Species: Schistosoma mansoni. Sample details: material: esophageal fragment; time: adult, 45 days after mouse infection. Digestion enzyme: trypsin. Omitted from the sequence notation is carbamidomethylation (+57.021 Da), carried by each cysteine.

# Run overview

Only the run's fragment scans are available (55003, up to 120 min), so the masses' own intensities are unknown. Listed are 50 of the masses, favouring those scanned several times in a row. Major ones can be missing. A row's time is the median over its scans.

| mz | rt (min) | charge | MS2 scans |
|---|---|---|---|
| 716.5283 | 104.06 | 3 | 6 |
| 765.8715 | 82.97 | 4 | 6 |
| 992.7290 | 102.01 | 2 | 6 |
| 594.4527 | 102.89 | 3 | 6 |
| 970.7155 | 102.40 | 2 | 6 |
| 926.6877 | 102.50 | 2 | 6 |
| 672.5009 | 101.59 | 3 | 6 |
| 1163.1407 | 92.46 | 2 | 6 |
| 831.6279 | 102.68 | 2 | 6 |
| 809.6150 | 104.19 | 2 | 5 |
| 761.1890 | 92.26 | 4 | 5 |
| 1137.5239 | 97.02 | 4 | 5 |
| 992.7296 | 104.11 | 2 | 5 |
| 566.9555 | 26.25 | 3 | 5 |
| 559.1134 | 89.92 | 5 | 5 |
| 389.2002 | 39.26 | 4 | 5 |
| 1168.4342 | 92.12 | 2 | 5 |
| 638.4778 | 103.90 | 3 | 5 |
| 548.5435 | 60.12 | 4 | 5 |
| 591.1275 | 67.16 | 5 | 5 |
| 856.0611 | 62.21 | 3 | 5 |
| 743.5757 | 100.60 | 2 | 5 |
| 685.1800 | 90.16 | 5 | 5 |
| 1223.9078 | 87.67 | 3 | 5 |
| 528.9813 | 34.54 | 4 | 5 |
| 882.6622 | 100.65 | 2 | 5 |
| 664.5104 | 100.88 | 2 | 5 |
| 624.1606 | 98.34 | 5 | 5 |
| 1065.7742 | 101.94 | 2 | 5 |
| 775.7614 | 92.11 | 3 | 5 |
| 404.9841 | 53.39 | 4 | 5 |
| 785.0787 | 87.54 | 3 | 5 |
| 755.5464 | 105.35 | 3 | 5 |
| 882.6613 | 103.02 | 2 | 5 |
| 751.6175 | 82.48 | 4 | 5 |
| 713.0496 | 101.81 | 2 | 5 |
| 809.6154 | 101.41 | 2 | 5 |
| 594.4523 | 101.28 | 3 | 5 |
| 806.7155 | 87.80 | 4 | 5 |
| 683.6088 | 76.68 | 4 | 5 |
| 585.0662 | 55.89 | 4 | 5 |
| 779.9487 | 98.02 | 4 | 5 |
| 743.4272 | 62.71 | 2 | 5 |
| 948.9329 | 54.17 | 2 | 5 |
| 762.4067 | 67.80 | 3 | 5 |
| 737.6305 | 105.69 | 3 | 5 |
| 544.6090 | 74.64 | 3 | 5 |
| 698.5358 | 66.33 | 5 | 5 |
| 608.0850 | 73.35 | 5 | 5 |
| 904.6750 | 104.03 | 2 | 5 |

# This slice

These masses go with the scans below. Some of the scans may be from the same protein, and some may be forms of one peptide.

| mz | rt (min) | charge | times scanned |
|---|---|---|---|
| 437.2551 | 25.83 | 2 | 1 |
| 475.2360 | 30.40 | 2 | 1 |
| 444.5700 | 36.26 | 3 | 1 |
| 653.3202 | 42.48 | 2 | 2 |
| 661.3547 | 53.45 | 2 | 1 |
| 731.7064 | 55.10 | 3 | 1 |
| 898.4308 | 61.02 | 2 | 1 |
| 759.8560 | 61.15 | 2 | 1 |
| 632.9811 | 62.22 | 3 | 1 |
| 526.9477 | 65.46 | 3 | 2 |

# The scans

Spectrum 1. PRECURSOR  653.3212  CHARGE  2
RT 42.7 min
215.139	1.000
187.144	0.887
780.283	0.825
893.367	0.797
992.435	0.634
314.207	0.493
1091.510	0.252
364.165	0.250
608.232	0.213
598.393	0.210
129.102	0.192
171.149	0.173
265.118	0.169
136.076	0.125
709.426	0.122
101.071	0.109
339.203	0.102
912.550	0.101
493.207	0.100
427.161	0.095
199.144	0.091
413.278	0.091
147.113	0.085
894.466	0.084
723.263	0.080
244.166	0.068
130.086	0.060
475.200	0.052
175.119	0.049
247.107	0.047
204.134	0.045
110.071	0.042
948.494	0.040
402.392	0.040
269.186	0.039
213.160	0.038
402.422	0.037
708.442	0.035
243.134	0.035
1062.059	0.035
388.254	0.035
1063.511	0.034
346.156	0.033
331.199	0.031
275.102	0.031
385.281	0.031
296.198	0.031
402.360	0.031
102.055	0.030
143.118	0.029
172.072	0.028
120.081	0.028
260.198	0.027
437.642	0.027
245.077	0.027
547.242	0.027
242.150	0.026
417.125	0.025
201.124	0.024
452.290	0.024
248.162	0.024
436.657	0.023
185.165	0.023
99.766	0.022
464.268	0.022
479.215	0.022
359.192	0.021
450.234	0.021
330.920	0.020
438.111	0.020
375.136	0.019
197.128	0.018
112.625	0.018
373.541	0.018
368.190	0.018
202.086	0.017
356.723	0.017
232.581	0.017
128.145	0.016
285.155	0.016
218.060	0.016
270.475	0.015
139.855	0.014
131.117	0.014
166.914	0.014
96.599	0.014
Leading candidate: TLVVLGDDECGK
ID confidence: 99%
Peak assignments: imm E = 102.055, y1-H2O = 129.102, y1-NH3 = 130.086, y1 = 147.113, internal VV-CO = 171.149, internal LV-CO = 185.165, a2 = 187.144, b2-H2O = 197.128, internal VV = 199.144, y2 = 204.134, internal LV = 213.160, b2 = 215.139, internal CG = 218.060, internal DE = 245.077, b3-H2O = 296.198, b3 = 314.207, y3-H2O = 346.156, y3 = 364.165, a4 = 385.281, b4 = 413.278, internal GDDE = 417.125, y4-H2O = 475.200, y4 = 493.207, y5 = 608.232, y6 = 723.263, y7 = 780.283, y8 = 893.367, y9 = 992.435, y10 = 1091.510

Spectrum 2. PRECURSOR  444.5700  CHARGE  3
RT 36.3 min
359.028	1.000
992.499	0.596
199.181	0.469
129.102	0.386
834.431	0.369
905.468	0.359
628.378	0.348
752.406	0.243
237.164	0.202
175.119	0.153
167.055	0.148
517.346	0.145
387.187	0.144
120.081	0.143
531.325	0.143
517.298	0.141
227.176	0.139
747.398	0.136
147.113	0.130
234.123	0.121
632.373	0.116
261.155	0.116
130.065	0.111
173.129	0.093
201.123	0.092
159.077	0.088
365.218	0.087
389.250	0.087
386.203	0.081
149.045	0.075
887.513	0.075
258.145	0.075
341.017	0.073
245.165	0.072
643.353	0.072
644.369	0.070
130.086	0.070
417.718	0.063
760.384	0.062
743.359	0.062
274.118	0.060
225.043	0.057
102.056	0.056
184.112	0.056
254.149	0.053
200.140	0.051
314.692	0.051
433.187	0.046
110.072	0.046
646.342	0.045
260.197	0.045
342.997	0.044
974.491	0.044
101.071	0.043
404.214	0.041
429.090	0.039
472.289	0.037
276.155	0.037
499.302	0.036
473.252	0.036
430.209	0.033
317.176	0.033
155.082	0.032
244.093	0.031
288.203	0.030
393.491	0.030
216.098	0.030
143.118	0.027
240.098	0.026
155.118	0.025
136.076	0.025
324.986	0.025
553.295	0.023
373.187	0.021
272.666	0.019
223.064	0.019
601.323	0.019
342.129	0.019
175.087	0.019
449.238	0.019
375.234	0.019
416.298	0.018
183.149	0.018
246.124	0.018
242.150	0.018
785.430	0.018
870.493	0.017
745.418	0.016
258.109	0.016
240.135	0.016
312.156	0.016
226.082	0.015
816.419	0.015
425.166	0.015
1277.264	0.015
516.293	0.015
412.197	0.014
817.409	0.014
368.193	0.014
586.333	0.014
Leading candidate: AKSWVNELQEK
ID confidence: 90%
Peak assignments: imm Q = 101.071, imm E = 102.056, y1-H2O = 129.102, y1-NH3 = 130.086, y1 = 147.113, b2 = 200.140, y2-H2O = 258.145, y2 = 276.155, y3-H2O = 386.203, y3-NH3 = 387.187, y3 = 404.214, b4 = 473.252, y4 = 517.298, y5 = 646.342, y6-NH3 = 743.359, y6 = 760.384
Further peaks fit a co-eluting peptide: LLLSASDDKTIR [z=3] - y1 = 175.119, b2 = 227.176, y2 = 288.203, y3 = 389.250, y4 = 517.346, y5 = 632.373, y6 = 747.398, y7 = 834.431, y8 = 905.468, y9 = 992.499

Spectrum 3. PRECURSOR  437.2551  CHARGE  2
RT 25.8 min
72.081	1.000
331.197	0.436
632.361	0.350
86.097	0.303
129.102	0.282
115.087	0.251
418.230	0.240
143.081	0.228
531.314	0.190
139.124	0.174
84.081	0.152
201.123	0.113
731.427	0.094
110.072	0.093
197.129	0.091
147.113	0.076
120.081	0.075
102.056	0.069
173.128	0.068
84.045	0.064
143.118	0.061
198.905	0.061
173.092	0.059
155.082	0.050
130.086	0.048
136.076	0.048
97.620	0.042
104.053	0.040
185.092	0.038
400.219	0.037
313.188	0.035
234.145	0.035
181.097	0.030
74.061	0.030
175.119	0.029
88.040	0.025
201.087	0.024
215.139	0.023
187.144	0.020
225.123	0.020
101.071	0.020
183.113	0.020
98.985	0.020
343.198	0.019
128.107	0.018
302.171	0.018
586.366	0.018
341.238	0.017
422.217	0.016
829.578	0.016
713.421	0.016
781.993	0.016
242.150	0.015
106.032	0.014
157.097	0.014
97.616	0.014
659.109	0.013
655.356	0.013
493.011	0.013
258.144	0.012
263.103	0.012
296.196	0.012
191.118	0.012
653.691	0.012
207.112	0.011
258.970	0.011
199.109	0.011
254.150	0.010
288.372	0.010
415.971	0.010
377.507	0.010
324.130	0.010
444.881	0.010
Leading candidate: AAVTLSPSK
ID confidence: 99%
Peak assignments: imm V = 72.081, imm T = 74.061, imm K-NH3 = 84.081, imm L/I = 86.097, a2 = 115.087, y1-H2O = 129.102, y1-NH3 = 130.086, b2 = 143.081, y1 = 147.113, internal SP-CO = 157.097, internal VT-CO = 173.128, internal VT-H2O = 183.113, internal SP = 185.092, internal TL-CO = 187.144, internal TL-H2O = 197.129, internal VT = 201.123, internal TL = 215.139, y2 = 234.145, b3 = 242.150, internal TLS = 302.171, y3-H2O = 313.188, y3 = 331.197, b4 = 343.198, y4-H2O = 400.219, y4 = 418.230, y5 = 531.314, y6 = 632.361, y7-H2O = 713.421, y7 = 731.427

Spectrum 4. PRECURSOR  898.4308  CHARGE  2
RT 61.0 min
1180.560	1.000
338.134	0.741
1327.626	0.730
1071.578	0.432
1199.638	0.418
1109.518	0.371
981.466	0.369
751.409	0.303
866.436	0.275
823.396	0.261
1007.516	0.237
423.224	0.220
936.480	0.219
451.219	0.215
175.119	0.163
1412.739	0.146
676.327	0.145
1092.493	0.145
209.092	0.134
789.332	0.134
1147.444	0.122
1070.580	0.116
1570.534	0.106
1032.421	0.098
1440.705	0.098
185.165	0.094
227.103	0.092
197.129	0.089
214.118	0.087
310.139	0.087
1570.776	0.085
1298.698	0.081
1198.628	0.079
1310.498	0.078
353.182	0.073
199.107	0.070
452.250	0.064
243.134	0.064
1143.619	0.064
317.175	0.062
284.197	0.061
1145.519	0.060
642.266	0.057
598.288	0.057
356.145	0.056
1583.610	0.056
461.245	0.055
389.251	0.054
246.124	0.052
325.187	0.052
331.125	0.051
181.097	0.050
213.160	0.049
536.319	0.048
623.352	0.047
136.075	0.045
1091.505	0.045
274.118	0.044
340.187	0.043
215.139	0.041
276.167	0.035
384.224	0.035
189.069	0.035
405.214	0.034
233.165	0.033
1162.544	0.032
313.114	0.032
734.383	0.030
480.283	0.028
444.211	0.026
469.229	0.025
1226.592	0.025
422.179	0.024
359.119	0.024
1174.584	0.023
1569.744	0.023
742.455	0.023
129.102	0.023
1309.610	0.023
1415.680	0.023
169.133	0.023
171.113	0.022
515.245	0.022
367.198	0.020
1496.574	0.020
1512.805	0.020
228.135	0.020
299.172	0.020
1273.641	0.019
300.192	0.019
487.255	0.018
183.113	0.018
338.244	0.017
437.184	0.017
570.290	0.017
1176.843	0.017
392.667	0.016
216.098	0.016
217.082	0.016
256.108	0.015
Leading candidate: EPELFAQDDQSFLTR
ID confidence: 99%
Peak assignments: y1 = 175.119, internal LT-H2O = 197.129, a2 = 199.107, b2-H2O = 209.092, internal LT = 215.139, internal QS = 216.098, b2 = 227.103, internal EL = 243.134, y2 = 276.167, internal DQS-H2O = 313.114, internal DQS = 331.125, b3-H2O = 338.134, internal PEL = 340.187, b3 = 356.145, internal QDD = 359.119, y3 = 389.251, b4-H2O = 451.219, b4 = 469.229, internal PELF = 487.255, y4 = 536.319, b5-H2O = 598.288, y5 = 623.352, y6-NH3 = 734.383, y6 = 751.409, y7 = 866.436, y8 = 981.466, y9-H2O = 1091.505, y9-NH3 = 1092.493, y9 = 1109.518, y10-H2O = 1162.544, y10 = 1180.560, y11-H2O = 1309.610, y11 = 1327.626, y12 = 1440.705, y13 = 1569.744
Further peaks fit a co-eluting peptide: IGIVNVGAPACGINAVIR [z=2] - b2 = 171.113, b3 = 284.197, y7 = 742.455, y10 = 1070.580, y12 = 1198.628

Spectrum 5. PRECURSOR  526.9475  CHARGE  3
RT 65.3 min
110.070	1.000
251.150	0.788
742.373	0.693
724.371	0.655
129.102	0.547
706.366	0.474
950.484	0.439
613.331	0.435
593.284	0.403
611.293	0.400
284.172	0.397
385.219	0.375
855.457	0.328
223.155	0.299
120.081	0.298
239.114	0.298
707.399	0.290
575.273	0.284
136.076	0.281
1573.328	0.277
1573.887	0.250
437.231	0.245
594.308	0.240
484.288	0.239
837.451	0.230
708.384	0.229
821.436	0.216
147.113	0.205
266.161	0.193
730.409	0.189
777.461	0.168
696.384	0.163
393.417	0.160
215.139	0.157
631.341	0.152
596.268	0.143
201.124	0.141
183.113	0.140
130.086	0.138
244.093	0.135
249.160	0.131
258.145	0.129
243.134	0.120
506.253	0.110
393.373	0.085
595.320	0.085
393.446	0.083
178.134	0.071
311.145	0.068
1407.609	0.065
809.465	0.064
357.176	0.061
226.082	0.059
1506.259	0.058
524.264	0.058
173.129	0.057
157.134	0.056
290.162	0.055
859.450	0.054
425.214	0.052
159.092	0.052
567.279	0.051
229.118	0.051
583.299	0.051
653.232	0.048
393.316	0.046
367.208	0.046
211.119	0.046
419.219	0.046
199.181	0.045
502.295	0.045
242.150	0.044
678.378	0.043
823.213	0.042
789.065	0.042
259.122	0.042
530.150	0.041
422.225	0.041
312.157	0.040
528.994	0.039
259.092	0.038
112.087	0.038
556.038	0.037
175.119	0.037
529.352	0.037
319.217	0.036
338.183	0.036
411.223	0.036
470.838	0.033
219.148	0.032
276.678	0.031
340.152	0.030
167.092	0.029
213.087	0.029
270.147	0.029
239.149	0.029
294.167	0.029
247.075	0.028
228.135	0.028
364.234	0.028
Leading candidate: HLWSSLLEEVTHK
ID confidence: 99%
Peak assignments: imm H = 110.070, y1-H2O = 129.102, y1-NH3 = 130.086, y1 = 147.113, imm W = 159.092, internal SL-CO = 173.129, internal SL-H2O = 183.113, internal SL = 201.124, internal TH-CO = 211.119, internal LE-CO = 215.139, a2 = 223.155, internal EV = 229.118, internal TH = 239.114, internal LE = 243.134, b2 = 251.150, internal EE = 259.092, y2-H2O = 266.161, y2 = 284.172, internal VTH = 338.183, y3-H2O = 367.208, y3 = 385.219, b3-H2O = 419.219, b3 = 437.231, y4 = 484.288, b4-H2O = 506.253, b4 = 524.264, a5 = 583.299, b5-H2O = 593.284, y5-H2O = 595.320, b5 = 611.293, y5 = 613.331, a6 = 696.384, b6-H2O = 706.366, b6 = 724.371, y6 = 742.373, y7 = 855.457
Further peaks fit a co-eluting peptide: RHQTALNELALEVENLQK [z=4] - b2 = 294.167, b3 = 422.225, y4 = 502.295, b5 = 594.308, y5 = 631.341, b6 = 707.399, y6 = 730.409, b7 = 821.436, y7 = 859.450, b8 = 950.484

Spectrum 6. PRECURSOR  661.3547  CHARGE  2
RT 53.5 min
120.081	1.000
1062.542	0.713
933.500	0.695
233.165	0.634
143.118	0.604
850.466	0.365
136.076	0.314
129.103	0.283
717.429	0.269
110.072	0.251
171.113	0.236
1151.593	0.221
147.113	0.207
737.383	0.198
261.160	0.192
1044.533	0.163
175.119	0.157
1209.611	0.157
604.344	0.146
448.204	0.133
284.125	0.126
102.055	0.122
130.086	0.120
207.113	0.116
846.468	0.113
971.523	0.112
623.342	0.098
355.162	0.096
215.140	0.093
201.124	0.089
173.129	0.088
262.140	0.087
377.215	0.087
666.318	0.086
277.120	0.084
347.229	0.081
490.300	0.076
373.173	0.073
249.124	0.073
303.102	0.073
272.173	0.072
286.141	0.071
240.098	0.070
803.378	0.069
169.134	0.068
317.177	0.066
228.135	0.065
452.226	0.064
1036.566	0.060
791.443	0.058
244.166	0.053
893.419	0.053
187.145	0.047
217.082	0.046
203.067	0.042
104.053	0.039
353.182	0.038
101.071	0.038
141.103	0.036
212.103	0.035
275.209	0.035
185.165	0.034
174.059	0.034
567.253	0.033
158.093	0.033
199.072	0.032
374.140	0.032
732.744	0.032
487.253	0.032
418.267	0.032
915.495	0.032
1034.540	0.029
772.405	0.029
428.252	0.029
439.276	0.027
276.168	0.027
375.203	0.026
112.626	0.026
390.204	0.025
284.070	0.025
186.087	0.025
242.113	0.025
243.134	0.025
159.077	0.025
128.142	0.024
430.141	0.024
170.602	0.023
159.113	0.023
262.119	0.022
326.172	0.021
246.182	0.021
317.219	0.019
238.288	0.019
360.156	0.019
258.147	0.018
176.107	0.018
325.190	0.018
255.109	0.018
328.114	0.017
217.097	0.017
Leading candidate: AVDSVLNFETVK
ID confidence: 99%
Peak assignments: imm E = 102.055, imm F = 120.081, y1-H2O = 129.103, y1-NH3 = 130.086, a2 = 143.118, y1 = 147.113, b2 = 171.113, y2 = 246.182, a3 = 258.147, b3 = 286.141, y3 = 347.229, b4-H2O = 355.162, b4 = 373.173, internal LNF = 375.203, y5 = 623.342, y6 = 737.383, y7 = 850.466, y9 = 1036.566, y10 = 1151.593

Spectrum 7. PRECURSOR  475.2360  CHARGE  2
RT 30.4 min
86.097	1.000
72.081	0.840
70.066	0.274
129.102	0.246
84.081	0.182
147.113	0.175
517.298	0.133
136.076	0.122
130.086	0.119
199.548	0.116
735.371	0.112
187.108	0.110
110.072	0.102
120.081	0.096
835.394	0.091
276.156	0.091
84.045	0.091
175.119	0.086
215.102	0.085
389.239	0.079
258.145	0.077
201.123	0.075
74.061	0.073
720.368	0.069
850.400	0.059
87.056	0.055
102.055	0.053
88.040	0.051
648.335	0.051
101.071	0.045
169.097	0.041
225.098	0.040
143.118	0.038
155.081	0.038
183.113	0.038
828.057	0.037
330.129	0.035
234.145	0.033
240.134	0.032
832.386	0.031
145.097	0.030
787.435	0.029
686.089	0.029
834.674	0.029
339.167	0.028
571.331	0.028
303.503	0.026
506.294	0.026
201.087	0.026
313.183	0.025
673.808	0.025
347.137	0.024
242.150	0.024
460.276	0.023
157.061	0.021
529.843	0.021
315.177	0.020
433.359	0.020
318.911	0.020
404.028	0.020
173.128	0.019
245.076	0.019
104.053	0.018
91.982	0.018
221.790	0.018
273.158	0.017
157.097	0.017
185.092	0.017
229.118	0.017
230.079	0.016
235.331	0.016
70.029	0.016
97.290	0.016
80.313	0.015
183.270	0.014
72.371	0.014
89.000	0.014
Leading candidate: VDSMGALEK
ID confidence: 99%
Peak assignments: imm V = 72.081, imm E-H2O = 84.045, imm K-NH3 = 84.081, imm L/I = 86.097, imm D = 88.040, imm E = 102.055, imm M = 104.053, y1-H2O = 129.102, y1-NH3 = 130.086, y1 = 147.113, a2 = 187.108, b2 = 215.102, internal GAL = 242.150, y2-H2O = 258.145, y2 = 276.156, internal SMGA = 347.137, y3 = 389.239, y4 = 460.276, y5 = 517.298, y6 = 648.335, y7 = 735.371, y8-H2O = 832.386, y8 = 850.400

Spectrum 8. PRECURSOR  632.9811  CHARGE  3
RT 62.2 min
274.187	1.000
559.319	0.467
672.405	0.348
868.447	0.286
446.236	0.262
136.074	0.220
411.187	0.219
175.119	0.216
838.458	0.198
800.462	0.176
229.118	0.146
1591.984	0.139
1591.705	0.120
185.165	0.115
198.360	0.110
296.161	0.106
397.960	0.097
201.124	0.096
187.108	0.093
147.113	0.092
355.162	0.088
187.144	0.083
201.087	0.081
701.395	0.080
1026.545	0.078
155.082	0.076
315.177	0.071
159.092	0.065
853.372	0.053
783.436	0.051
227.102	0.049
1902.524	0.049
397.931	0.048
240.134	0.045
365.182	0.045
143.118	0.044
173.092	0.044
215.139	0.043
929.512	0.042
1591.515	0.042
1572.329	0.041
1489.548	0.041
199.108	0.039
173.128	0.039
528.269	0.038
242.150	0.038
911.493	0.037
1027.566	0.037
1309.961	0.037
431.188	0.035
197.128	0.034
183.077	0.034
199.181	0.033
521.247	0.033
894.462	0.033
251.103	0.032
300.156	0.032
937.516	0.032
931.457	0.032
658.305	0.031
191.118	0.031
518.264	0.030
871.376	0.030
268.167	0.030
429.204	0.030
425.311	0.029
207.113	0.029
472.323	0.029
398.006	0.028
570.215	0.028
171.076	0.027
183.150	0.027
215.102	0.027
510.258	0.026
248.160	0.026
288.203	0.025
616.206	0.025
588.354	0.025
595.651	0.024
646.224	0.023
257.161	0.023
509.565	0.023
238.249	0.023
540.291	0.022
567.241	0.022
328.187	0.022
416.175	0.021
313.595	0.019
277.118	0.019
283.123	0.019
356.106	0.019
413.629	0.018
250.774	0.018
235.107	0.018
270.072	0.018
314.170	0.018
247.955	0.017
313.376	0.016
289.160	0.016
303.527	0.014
Leading candidate: EALDVGDNGPEQLLGDVR
ID confidence: 99%
Peak assignments: internal GP = 155.082, a2 = 173.092, y1 = 175.119, b2-H2O = 183.077, internal DV-CO = 187.108, internal PE-CO = 199.108, b2 = 201.087, internal LD-CO = 201.124, internal DV = 215.102, internal PE = 227.102, internal LD = 229.118, internal QL = 242.150, y2-NH3 = 257.161, y2 = 274.187, b3-H2O = 296.161, internal ALD = 300.156, b3 = 314.170, y6-NH3^2 = 328.187, internal PEQ = 355.162, b4-H2O = 411.187, b4 = 429.204, y4 = 446.236, b5-H2O = 510.258, b5 = 528.269, y5 = 559.319, y6 = 672.405, y7-NH3 = 783.436, y7 = 800.462, b9-H2O = 853.372, b9 = 871.376, y8-H2O = 911.493, y8 = 929.512, y9 = 1026.545

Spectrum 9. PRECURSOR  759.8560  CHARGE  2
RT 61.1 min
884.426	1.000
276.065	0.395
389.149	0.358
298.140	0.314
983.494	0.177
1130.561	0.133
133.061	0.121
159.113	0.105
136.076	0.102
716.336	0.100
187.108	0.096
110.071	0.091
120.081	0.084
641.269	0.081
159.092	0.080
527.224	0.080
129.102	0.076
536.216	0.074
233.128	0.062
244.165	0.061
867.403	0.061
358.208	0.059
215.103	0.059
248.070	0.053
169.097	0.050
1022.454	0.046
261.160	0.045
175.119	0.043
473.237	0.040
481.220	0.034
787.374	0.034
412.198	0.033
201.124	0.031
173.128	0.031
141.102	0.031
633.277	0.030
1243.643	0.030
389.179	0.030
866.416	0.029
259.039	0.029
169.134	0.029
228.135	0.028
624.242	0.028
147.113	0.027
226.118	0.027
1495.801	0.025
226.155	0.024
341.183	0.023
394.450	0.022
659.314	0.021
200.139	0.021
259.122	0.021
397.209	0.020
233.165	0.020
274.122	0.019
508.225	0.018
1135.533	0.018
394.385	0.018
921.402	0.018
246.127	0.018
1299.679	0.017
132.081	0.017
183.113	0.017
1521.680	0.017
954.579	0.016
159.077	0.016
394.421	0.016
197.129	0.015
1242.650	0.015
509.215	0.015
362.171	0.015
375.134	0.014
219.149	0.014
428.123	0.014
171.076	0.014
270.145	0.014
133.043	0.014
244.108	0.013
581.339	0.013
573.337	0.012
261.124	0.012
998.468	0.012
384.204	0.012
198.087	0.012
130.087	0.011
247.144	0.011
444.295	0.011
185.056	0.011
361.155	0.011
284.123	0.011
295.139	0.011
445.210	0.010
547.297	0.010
Leading candidate: DCIFVPAGWDNPK
ID confidence: 99%
Peak assignments: imm F = 120.081, y1-H2O = 129.102, y1-NH3 = 130.087, imm C(cam) = 133.043, internal PA-CO = 141.102, y1 = 147.113, imm W = 159.092, internal PA = 169.097, internal VP-CO = 169.134, internal VP = 197.129, internal FV-CO = 219.149, internal PAG = 226.118, y2-H2O = 226.155, internal IF-CO = 233.165, internal GW = 244.108, y2 = 244.165, internal CI-CO = 246.127, internal FV = 247.144, a2 = 248.070, internal IF = 261.160, internal CI = 274.122, b2 = 276.065, y3-NH3 = 341.183, y3 = 358.208, a3 = 361.155, b3 = 389.149, internal PAGW = 412.198, y4 = 473.237, a4 = 508.225, internal PAGWD = 527.224, b4 = 536.216, internal PAGWDN = 641.269, y5 = 659.314, y6 = 716.336, y7 = 787.374, y8-H2O = 866.416, y8-NH3 = 867.403, y8 = 884.426, y9 = 983.494, y10 = 1130.561, y11 = 1243.643

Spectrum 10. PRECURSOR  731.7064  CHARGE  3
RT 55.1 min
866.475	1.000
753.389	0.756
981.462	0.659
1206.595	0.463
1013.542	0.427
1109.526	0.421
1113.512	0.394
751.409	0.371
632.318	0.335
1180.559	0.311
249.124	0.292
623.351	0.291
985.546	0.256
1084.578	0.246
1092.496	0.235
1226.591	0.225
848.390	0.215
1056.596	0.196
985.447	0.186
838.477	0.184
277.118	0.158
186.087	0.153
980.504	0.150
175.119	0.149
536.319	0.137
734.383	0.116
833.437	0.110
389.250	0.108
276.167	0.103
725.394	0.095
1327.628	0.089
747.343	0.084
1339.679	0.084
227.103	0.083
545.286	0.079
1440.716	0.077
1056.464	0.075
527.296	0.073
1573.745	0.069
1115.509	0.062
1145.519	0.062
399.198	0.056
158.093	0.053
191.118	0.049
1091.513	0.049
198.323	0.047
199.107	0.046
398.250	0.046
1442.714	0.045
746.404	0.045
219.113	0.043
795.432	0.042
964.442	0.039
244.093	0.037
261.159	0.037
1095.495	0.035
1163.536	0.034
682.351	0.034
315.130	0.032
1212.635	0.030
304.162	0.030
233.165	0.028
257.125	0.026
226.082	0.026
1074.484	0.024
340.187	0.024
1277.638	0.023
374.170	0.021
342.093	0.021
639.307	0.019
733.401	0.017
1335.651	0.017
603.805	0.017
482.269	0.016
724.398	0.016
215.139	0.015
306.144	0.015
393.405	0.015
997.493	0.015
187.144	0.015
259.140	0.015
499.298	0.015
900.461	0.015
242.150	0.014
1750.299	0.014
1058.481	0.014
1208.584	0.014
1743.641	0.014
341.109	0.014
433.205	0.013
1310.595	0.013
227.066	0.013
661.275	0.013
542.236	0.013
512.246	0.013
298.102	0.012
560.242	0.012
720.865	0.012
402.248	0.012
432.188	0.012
Relative to scan 4, the neutral mass is about 397.25 Da heavier. Recurring here: that scan's y4, y5, y6, y8, y9, y10, y11 and y12. Shifted by that mass: scan 4's b3 to 753.389 (b7 here), b4 to 866.475 (b8 here).
Leading candidate: AAVREPELFAQDDQSFLTR
ID confidence: 99%
Peak assignments: y1-NH3 = 158.093, y1 = 175.119, internal LT-CO = 187.144, b4-NH3^2 = 191.118, internal EP-CO = 199.107, internal LT = 215.139, internal FA = 219.113, internal EP = 227.103, internal LF-CO = 233.165, b3 = 242.150, internal QD = 244.093, y2-NH3 = 259.140, internal LF = 261.159, y2 = 276.167, b6-NH3^2 = 304.162, internal AQD = 315.130, internal PEL = 340.187, y3 = 389.250, b4 = 398.250, internal VREP = 482.269, a5 = 499.298, internal REPE = 512.246, b5 = 527.296, y4 = 536.319, y5 = 623.351, y12^2 = 720.865, a7 = 725.394, y6-H2O = 733.401, y6-NH3 = 734.383, y6 = 751.409, b7 = 753.389, a8 = 838.477, b8 = 866.475, y8-NH3 = 964.442, y8 = 981.462, a9 = 985.546, b9 = 1013.542, b10 = 1084.578, y9-H2O = 1091.513, y9-NH3 = 1092.496, y9 = 1109.526, y10-NH3 = 1163.536, y10 = 1180.559, b11 = 1212.635, y11-NH3 = 1310.595, y11 = 1327.628, y12 = 1440.716
Further peaks fit a co-eluting peptide: FETGNGFTLLGAHTDSPCLR [z=3] - b2 = 277.118, y4 = 545.286, y5 = 632.318, y6 = 747.343, y7 = 848.390, y8 = 985.447, y10 = 1113.512, y11 = 1226.591, y12 = 1339.679

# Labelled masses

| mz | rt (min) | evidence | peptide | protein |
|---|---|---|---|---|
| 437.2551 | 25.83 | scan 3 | AAVTLSPSK | Dynein light intermediate chain (A0A3Q0KLQ5) |
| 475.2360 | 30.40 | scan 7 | VDSMGALEK | Dynein light intermediate chain (A0A3Q0KLQ5) |
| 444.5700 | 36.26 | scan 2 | AKSWVNELQEK | Putative rab5 (A0A3Q0KES8) |
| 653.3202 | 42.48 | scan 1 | TLVVLGDDECGK | Dynein light intermediate chain (A0A3Q0KLQ5) |
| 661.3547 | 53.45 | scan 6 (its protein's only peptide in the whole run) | AVDSVLNFETVK | ATP-binding cassette sub-family B member 6 (A0A5K4F3Y0) (rests on one peptide) |
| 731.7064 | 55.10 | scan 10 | AAVREPELFAQDDQSFLTR | Dynein light intermediate chain (A0A3Q0KLQ5) |
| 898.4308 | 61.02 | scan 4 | EPELFAQDDQSFLTR | Dynein light intermediate chain (A0A3Q0KLQ5) |
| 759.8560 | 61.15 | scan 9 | DCIFVPAGWDNPK | Dynein light intermediate chain (A0A3Q0KLQ5) |
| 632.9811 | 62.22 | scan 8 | EALDVGDNGPEQLLGDVR | Dynein light intermediate chain (A0A3Q0KLQ5) |
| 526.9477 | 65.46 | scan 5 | HLWSSLLEEVTHK | Dynein light intermediate chain (A0A3Q0KLQ5) |

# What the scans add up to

- Scans 1, 3, 4, 5, 7, 8, 9 and 10: 8 peptides of Dynein light intermediate chain (A0A3Q0KLQ5). These scans cover residues 23-56, 270-278, 342-354, 384-402 and 544-561 of its 592 residues.